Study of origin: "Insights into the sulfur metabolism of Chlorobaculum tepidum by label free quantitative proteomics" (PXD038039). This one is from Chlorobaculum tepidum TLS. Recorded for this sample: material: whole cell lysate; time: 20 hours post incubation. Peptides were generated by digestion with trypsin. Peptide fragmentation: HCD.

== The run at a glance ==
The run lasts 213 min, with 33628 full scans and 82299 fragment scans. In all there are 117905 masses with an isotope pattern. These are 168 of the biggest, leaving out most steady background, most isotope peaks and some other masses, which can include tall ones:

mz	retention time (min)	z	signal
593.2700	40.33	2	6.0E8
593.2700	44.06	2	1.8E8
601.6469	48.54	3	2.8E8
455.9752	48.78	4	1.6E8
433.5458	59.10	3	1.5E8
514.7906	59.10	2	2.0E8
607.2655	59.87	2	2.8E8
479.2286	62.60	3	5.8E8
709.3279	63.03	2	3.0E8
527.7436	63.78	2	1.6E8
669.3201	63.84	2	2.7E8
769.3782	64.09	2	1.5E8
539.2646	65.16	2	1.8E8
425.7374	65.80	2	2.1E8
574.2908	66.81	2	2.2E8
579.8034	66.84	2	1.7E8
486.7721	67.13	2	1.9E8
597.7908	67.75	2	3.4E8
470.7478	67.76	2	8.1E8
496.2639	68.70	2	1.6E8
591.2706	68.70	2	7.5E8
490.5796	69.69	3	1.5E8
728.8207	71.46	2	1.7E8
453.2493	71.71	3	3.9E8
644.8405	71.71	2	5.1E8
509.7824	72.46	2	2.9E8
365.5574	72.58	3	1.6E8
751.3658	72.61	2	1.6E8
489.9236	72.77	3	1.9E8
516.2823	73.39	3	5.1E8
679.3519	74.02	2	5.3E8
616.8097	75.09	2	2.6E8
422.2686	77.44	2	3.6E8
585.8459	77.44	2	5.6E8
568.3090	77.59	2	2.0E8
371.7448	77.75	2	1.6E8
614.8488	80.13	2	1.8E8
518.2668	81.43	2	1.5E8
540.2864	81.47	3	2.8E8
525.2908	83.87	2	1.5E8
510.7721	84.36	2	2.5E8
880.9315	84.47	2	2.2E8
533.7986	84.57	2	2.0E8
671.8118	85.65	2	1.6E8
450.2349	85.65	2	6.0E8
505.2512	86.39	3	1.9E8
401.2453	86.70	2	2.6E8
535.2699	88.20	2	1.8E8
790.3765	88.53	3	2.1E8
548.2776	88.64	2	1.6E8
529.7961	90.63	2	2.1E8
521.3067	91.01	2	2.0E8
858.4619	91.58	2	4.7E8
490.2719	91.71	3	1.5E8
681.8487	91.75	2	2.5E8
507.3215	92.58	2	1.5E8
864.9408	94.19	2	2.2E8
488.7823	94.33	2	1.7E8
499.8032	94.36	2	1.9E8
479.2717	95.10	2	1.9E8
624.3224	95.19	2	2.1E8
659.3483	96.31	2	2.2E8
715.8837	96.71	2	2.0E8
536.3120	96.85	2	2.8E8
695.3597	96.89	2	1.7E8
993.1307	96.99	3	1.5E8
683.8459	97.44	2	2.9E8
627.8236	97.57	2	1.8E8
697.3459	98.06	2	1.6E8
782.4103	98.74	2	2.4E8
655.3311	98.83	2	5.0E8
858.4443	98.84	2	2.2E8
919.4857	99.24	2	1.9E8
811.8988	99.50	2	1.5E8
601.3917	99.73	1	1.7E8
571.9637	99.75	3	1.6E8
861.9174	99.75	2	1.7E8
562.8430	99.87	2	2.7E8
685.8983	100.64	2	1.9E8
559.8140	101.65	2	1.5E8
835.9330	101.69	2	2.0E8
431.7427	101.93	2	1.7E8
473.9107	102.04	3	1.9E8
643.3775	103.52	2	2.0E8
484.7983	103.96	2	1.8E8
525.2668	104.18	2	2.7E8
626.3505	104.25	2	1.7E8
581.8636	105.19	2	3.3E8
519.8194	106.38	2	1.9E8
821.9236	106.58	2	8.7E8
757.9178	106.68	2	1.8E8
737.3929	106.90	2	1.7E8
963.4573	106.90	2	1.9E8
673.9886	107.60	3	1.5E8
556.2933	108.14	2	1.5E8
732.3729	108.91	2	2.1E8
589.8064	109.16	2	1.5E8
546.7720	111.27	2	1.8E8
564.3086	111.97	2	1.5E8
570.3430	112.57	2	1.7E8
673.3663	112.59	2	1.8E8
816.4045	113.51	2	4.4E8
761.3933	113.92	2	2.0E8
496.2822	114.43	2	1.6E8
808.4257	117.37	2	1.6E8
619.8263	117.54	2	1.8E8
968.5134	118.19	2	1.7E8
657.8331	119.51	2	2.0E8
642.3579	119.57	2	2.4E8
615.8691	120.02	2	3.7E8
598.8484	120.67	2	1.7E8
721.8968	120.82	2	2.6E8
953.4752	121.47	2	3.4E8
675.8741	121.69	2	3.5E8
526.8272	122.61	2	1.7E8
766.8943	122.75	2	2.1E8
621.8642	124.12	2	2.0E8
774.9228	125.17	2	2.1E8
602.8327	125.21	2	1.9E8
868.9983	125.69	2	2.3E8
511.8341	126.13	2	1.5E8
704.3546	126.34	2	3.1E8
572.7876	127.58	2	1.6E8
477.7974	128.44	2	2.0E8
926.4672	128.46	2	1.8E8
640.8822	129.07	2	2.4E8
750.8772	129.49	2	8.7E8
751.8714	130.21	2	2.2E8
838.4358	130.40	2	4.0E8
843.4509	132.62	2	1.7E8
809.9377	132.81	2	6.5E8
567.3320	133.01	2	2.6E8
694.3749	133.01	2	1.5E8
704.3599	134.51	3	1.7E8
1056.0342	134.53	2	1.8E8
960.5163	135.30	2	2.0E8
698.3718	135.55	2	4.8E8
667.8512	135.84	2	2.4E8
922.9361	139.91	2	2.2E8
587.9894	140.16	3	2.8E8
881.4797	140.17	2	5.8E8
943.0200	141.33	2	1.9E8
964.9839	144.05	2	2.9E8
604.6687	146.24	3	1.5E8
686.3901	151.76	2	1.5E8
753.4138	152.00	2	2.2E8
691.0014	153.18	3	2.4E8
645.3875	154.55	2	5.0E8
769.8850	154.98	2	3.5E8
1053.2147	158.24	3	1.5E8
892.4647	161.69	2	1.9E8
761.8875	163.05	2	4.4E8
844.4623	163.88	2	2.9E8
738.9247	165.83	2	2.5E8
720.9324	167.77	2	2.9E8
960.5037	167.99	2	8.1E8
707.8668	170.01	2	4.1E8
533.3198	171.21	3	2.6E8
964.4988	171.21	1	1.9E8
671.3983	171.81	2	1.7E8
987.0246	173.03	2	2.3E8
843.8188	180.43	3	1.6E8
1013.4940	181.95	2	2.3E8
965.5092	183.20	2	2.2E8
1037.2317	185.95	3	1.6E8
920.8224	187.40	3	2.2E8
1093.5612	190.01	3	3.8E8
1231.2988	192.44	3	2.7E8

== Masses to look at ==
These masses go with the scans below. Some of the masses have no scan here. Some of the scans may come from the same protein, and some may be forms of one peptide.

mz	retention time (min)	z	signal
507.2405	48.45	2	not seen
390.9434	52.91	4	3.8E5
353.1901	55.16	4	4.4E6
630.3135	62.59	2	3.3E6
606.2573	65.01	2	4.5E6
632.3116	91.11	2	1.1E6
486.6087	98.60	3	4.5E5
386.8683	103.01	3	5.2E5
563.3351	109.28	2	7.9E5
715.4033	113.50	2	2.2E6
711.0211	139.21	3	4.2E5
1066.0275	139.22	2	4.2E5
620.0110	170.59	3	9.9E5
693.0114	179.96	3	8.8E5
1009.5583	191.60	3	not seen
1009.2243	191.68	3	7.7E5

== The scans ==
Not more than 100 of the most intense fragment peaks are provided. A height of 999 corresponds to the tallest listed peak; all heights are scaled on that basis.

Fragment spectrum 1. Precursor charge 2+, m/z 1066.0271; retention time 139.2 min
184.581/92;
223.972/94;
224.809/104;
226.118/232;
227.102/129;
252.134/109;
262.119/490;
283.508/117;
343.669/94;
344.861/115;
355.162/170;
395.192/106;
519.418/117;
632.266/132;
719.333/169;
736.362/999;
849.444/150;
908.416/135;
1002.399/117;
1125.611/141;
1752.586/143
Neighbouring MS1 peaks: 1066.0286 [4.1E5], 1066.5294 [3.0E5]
Best candidate: FNIPQENYYLIPSYQNK, probability 90%
Source protein: Methyltransferase, putative (CT0383, Q8KFE4)
Peaks accounted for: 226.118 -> internal-PQ, 262.119 -> b2, 355.162 -> internal-PQE, 632.266 -> internal-PQENY, 719.333 -> y6-NH3, 736.362 -> y6, 849.444 -> y7, 1125.611 -> y9

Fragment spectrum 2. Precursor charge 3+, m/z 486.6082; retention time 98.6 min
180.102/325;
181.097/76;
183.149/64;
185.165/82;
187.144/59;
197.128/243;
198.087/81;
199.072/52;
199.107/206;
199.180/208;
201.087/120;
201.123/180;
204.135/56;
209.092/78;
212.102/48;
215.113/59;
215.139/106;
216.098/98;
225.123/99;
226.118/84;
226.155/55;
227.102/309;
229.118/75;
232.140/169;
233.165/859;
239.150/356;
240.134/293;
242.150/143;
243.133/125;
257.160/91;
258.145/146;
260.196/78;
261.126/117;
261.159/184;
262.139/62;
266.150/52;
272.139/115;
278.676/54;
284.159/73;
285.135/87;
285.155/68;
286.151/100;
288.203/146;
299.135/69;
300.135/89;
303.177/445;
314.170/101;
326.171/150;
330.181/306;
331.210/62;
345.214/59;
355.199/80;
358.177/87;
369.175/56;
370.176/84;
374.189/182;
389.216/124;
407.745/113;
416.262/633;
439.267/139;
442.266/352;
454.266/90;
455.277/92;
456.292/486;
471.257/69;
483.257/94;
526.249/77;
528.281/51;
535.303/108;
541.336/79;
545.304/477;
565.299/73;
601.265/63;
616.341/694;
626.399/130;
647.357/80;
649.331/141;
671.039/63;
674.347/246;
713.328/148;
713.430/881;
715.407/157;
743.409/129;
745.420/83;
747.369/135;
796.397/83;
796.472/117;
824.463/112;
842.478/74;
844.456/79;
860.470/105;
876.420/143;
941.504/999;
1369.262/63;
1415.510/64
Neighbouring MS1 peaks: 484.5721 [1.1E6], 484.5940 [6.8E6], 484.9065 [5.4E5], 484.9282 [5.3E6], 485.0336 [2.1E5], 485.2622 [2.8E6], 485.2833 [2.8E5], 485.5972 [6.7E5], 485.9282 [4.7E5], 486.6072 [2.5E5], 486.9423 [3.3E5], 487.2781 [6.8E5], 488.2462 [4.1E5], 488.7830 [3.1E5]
Best candidate: no peptide assigned

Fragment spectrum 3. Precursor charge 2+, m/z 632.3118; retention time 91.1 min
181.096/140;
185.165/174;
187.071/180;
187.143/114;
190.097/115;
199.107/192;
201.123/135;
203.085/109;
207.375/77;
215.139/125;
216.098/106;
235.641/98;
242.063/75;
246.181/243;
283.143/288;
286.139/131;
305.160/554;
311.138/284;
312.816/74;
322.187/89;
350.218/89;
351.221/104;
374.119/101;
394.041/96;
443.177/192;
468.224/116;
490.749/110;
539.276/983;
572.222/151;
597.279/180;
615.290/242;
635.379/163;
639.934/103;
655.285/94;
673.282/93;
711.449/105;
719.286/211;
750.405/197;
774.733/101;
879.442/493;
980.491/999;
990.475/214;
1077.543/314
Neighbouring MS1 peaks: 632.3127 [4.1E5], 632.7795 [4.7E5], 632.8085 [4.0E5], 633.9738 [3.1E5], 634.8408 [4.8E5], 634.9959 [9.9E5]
Best candidate: GEPTEDEFLVK, probability 99%
Source protein: RecBCD enzyme subunit RecB (recB, Q8KDI1)
Peaks accounted for: 181.096 -> internal-PT-H2O, 187.071 -> b2, 199.107 -> internal-PT, 246.181 -> y2, 374.119 -> internal-EDE, 443.177 -> internal-PTED, 490.749 -> y8++, 539.276 -> y9++, 572.222 -> internal-PTEDE, 635.379 -> y5, 719.286 -> internal-PTEDEF, 750.405 -> y6, 879.442 -> y7, 980.491 -> y8, 1077.543 -> y9

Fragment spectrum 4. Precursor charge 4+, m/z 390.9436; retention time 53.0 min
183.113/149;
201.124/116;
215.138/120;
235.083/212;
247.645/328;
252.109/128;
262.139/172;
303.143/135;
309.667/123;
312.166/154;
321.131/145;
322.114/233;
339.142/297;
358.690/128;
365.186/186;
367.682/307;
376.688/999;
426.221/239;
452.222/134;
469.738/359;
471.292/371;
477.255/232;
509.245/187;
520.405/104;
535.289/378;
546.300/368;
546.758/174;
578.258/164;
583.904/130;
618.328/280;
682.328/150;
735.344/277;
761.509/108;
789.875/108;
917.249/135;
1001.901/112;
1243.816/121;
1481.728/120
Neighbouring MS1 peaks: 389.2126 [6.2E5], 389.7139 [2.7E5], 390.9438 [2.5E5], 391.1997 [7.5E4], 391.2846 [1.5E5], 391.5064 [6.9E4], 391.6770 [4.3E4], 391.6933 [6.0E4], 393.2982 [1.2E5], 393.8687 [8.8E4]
Best candidate: SNHLGNSVEEYRR, probability 99%
Source protein: RecBCD enzyme subunit RecB (recB, Q8KDI1)
Peaks accounted for: 247.645 -> y3++, 252.109 -> internal-NH, 303.143 -> b6-H2O++, 312.166 -> y4++, 321.131 -> b3-H2O, 322.114 -> b3-NH3, 339.142 -> b3, 367.682 -> y5-H2O++, 376.688 -> y5++, 426.221 -> y6++, 452.222 -> b4, 469.738 -> y7++, 477.255 -> y3-NH3, 509.245 -> b5, 546.758 -> y9-NH3++, 578.258 -> internal-EEYR, 735.344 -> y5-NH3

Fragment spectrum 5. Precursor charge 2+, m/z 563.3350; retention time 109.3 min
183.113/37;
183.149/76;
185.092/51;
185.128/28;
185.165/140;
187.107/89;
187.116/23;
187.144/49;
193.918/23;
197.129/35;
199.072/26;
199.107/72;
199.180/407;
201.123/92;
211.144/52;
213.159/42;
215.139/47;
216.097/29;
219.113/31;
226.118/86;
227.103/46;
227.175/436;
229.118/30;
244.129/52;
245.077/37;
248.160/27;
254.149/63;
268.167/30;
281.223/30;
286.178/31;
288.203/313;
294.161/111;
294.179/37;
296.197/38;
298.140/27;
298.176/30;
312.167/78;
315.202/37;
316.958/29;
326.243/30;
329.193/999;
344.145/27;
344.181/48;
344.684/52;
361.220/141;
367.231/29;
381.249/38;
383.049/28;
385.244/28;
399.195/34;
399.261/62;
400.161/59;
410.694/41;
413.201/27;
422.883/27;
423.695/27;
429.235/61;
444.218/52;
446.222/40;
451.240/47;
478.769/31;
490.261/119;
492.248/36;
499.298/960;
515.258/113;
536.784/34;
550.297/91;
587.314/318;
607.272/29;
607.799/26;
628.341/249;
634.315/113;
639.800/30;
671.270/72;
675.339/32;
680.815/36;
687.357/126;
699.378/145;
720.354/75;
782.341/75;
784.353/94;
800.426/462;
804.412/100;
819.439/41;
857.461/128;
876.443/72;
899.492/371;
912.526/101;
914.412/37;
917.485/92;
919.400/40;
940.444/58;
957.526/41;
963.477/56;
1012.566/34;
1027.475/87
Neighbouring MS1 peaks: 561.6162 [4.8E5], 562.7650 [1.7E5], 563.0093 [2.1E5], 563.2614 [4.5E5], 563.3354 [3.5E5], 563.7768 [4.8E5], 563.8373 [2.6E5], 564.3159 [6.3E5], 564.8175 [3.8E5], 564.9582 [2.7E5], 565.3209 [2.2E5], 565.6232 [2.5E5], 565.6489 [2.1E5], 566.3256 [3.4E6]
Best candidate: ILVTALADPGR, probability 99%
Source protein: RecBCD enzyme subunit RecB (recB, Q8KDI1)
Peaks accounted for: 199.180 -> a2, 227.175 -> b2, 268.167 -> internal-TAL-H2O, 286.178 -> internal-TAL, 312.167 -> y3-NH3, 326.243 -> b3, 329.193 -> y3, 385.244 -> internal-LVTA, 444.218 -> y4, 515.258 -> y5, 628.341 -> y6, 699.378 -> y7, 800.426 -> y8, 899.492 -> y9

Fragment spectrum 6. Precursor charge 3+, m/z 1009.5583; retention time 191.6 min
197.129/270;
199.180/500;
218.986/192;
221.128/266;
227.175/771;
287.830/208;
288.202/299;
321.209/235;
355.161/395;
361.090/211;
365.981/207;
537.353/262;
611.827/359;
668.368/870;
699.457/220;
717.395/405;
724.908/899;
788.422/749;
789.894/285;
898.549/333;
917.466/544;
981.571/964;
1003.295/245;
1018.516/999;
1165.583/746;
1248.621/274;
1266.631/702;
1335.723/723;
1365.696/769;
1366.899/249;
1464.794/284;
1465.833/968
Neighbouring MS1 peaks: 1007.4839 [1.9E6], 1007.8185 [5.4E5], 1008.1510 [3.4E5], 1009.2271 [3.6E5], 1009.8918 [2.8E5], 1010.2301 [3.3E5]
Best candidate: LLVEQELRPEQILVVTFTEAATQELR selected as M+1, probability 99%
Source protein: RecBCD enzyme subunit RecB (recB, Q8KDI1)
Peaks accounted for: 199.180 -> a2, 227.175 -> b2, 288.202 -> y2, 355.161 -> internal-PEQ, 668.368 -> b11++, 717.395 -> y6, 724.908 -> b12++, 788.422 -> y7, 917.466 -> y8, 981.571 -> b8, 1018.516 -> y9, 1165.583 -> y10, 1248.621 -> y11-H2O, 1266.631 -> y11, 1335.723 -> b11, 1365.696 -> y12

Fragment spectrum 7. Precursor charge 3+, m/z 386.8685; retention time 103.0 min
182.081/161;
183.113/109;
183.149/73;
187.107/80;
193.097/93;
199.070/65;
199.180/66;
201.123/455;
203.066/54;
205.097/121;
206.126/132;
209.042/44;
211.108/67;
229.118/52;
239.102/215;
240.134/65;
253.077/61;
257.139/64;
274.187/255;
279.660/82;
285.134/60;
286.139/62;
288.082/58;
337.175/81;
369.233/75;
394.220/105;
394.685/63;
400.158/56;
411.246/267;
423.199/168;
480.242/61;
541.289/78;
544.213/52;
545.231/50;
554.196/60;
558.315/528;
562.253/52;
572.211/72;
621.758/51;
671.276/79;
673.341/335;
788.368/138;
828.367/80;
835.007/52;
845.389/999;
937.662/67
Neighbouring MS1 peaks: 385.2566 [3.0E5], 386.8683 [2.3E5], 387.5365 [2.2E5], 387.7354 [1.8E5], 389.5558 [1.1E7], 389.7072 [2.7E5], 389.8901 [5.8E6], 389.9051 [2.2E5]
Best candidate: LSLGDDFHVR, probability 99%
Source protein: RecBCD enzyme subunit RecB (recB, Q8KDI1)
Peaks accounted for: 183.113 -> b2-H2O, 201.123 -> b2, 206.126 -> y3++, 257.139 -> internal-FH-CO, 274.187 -> y2, 279.660 -> y4++, 285.134 -> internal-FH, 286.139 -> internal-LGD, 288.082 -> internal-GDD, 337.175 -> y5++, 394.220 -> y3-NH3, 394.685 -> y6++, 400.158 -> internal-DFH, 411.246 -> y3, 423.199 -> y7++, 541.289 -> y4-NH3, 558.315 -> y4, 673.341 -> y5, 788.368 -> y6, 828.367 -> y7-NH3, 845.389 -> y7

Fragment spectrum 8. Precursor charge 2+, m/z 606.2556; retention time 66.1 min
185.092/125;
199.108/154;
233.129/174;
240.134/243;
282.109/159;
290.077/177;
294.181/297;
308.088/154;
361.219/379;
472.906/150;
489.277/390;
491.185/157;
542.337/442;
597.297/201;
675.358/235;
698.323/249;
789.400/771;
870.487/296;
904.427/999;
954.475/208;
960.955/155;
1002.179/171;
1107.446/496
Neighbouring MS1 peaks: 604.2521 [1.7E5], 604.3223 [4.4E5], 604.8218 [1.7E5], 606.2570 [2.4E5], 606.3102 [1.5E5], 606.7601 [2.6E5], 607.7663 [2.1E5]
Best candidate: no peptide assigned

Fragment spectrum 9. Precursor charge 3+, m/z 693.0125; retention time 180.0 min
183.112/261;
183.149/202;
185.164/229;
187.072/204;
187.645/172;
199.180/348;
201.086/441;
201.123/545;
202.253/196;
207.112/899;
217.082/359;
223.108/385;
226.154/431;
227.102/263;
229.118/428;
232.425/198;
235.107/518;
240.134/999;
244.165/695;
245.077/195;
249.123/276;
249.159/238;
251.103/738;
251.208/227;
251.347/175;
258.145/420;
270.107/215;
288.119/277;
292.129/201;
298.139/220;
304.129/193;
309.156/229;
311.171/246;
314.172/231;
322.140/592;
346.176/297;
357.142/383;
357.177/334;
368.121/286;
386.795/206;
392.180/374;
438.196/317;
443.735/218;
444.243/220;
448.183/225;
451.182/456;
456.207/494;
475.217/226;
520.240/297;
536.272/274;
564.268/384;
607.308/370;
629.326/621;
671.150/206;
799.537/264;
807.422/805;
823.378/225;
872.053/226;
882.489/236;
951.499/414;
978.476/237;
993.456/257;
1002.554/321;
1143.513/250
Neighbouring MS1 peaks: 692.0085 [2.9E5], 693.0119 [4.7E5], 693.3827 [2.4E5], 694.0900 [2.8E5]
Best candidate: SAESVYAGLDYILSYAEKP selected as M+1, probability 90%
Source protein: Methyltransferase, putative (CT0383, Q8KFE4)
Peaks accounted for: 226.154 -> y2-H2O, 244.165 -> y2, 270.107 -> b3-H2O, 288.119 -> b3, 357.142 -> b4-H2O, 444.243 -> y4, 456.207 -> b5-H2O, 607.308 -> y5, 807.422 -> y7, 993.456 -> b10

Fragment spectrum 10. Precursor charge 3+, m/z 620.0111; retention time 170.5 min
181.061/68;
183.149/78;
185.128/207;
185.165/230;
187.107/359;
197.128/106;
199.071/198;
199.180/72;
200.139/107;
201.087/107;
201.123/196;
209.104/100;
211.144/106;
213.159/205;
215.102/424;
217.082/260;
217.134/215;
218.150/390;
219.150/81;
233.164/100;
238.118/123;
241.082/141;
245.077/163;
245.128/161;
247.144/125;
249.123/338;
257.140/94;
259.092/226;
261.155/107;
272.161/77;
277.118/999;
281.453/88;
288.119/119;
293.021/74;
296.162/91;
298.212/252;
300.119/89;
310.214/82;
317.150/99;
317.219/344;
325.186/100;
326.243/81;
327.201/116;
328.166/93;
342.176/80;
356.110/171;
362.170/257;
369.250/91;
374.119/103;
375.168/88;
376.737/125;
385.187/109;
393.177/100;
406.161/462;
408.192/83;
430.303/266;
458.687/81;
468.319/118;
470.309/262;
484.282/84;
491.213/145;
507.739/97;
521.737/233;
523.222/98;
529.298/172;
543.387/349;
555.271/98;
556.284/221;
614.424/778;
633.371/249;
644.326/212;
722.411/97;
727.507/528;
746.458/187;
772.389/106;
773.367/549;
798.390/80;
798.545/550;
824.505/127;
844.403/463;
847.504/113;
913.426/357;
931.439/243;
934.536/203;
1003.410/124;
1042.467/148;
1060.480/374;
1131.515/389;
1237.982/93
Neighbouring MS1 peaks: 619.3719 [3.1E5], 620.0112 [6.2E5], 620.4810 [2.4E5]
Best candidate: KADTIDEASEALALLVAK, probability 99%
Source protein: Methyltransferase, putative (CT0383, Q8KFE4)
Peaks accounted for: 200.139 -> b2, 201.123 -> y2-NH3, 218.150 -> y2, 288.119 -> internal-ADT, 298.212 -> internal-LAL, 317.219 -> y3, 326.243 -> internal-LLV, 369.250 -> internal-ALAL, 430.303 -> y4, 521.737 -> b10-H2O++, 529.298 -> b5, 543.387 -> y5, 614.424 -> y6, 644.326 -> b6, 727.507 -> y7, 773.367 -> b7, 798.545 -> y8, 844.403 -> b8, 913.426 -> b9-H2O, 931.439 -> b9, 1042.467 -> b10-H2O, 1060.480 -> b10, 1131.515 -> b11

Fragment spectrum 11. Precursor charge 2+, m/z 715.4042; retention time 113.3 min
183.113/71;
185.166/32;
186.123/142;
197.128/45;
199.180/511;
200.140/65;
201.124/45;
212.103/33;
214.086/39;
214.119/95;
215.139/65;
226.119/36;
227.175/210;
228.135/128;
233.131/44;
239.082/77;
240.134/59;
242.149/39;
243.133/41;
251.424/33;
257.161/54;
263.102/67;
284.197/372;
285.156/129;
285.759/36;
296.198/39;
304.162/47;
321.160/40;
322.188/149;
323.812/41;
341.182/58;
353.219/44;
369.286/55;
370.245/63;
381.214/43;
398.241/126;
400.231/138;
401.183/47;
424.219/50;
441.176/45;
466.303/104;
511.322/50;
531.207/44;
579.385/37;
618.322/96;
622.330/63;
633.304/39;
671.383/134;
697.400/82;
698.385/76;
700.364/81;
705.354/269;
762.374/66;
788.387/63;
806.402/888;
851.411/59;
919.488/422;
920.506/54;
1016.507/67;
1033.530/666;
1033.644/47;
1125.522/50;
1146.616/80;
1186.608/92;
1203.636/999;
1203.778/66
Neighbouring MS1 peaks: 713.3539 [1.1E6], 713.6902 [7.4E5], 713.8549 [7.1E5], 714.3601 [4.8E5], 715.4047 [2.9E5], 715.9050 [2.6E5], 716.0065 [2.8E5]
Best candidate: IIGLNITSSQVER, probability 99%
Source protein: Methyltransferase, putative (CT0383, Q8KFE4)
Peaks accounted for: 197.128 -> internal-IT-H2O, 199.180 -> a2, 200.140 -> internal-LN-CO, 215.139 -> internal-IT, 227.175 -> b2, 228.135 -> internal-LN, 284.197 -> b3, 285.156 -> internal-GLN, 304.162 -> y2, 398.241 -> internal-IGLN, 511.322 -> b5, 618.322 -> y5, 705.354 -> y6, 788.387 -> y7-H2O, 806.402 -> y7, 919.488 -> y8, 1016.507 -> y9-NH3, 1033.530 -> y9, 1146.616 -> y10, 1186.608 -> y11-NH3, 1203.636 -> y11

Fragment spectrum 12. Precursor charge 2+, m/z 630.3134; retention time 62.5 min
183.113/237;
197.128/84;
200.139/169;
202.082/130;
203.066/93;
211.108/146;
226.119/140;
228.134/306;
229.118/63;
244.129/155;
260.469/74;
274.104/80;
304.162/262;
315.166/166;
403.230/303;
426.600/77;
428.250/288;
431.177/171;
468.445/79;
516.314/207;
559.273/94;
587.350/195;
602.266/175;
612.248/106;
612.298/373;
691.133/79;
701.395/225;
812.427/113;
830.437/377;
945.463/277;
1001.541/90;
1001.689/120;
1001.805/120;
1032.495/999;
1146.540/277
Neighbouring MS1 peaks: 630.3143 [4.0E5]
Best candidate: LNSDENALVER, probability 99%
Source protein: RecBCD enzyme subunit RecB (recB, Q8KDI1)
Peaks accounted for: 200.139 -> a2, 202.082 -> internal-NS, 203.066 -> internal-SD, 211.108 -> b2-NH3, 228.134 -> b2, 229.118 -> internal-VE, 304.162 -> y2, 315.166 -> b3, 403.230 -> y3, 516.314 -> y4, 587.350 -> y5, 701.395 -> y6, 812.427 -> y7-H2O, 830.437 -> y7, 945.463 -> y8, 1032.495 -> y9, 1146.540 -> y10

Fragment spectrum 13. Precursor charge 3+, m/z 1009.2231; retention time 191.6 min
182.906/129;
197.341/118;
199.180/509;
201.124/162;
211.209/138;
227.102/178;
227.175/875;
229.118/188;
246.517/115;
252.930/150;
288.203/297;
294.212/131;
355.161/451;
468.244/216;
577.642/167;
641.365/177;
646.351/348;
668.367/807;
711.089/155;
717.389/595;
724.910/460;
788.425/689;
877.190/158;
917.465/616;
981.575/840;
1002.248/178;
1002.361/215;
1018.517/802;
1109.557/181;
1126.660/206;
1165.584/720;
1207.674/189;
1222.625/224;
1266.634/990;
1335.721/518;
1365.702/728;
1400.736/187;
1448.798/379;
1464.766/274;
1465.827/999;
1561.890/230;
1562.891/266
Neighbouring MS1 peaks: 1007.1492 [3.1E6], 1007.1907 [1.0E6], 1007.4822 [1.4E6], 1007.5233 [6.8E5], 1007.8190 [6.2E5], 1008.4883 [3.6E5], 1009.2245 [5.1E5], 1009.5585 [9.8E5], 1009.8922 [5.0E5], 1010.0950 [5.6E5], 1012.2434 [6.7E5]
Best candidate: LLVEQELRPEQILVVTFTEAATQELR, probability 99%
Source protein: RecBCD enzyme subunit RecB (recB, Q8KDI1)
Peaks accounted for: 199.180 -> a2, 201.124 -> internal-VT, 227.102 -> internal-PE, 227.175 -> b2, 229.118 -> internal-VE, 288.203 -> y2, 355.161 -> internal-PEQ, 468.244 -> internal-PEQI, 646.351 -> y5, 668.367 -> b11++, 717.389 -> y6, 724.910 -> b12++, 788.425 -> y7, 917.465 -> y8, 981.575 -> b8, 1018.517 -> y9, 1165.584 -> y10, 1207.674 -> b10, 1266.634 -> y11, 1335.721 -> b11, 1365.702 -> y12, 1448.798 -> b12, 1464.766 -> y13, 1561.890 -> b13, 1562.891 -> b13 isotope

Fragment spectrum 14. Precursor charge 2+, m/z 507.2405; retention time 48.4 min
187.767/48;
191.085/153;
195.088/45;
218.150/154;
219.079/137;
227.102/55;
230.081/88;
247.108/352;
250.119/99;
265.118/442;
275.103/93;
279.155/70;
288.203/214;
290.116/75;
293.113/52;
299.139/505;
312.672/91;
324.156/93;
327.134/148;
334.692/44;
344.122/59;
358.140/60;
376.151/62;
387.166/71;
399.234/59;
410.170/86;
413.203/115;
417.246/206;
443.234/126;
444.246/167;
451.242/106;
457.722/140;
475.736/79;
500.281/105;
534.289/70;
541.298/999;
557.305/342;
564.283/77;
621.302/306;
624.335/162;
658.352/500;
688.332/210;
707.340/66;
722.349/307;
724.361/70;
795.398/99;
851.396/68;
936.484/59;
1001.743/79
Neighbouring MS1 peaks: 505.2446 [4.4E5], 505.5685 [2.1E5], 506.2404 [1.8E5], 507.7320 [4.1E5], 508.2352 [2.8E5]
Best candidate: no peptide assigned

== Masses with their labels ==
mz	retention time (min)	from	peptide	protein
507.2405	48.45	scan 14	unlabelled	-
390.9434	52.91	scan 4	SNHLGNSVEEYRR	recB
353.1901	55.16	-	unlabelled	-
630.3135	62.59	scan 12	LNSDENALVER	recB
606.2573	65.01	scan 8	unlabelled	-
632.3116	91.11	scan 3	GEPTEDEFLVK	recB
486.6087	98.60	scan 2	unlabelled	-
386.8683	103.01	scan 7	LSLGDDFHVR	recB
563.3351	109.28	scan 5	ILVTALADPGR	recB
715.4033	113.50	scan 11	IIGLNITSSQVER	Methyltransferase, putative (Q8KFE4)
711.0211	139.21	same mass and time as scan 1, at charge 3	FNIPQENYYLIPSYQNK	Methyltransferase, putative (Q8KFE4)
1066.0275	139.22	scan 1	FNIPQENYYLIPSYQNK	Methyltransferase, putative (Q8KFE4)
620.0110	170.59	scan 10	KADTIDEASEALALLVAK	Methyltransferase, putative (Q8KFE4)
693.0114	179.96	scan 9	SAESVYAGLDYILSYAEKP selected as M+1	Methyltransferase, putative (Q8KFE4)
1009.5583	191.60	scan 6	LLVEQELRPEQILVVTFTEAATQELR selected as M+1	recB
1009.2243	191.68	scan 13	LLVEQELRPEQILVVTFTEAATQELR	recB

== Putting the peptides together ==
- Scans 1, 9, 10 and 11: 4 peptides of Methyltransferase, putative (CT0383, Q8KFE4). These scans cover residues 51-68, 101-113, 207-223 and 274-292 of its 292 residues.
- Scans 3, 4, 5, 6, 7, 12 and 13: 6 peptides of RecBCD enzyme subunit RecB (recB, Q8KDI1). These scans cover residues 38-63, 79-89, 578-588, 611-621, 872-881 and 1099-1111 of its 1199 residues.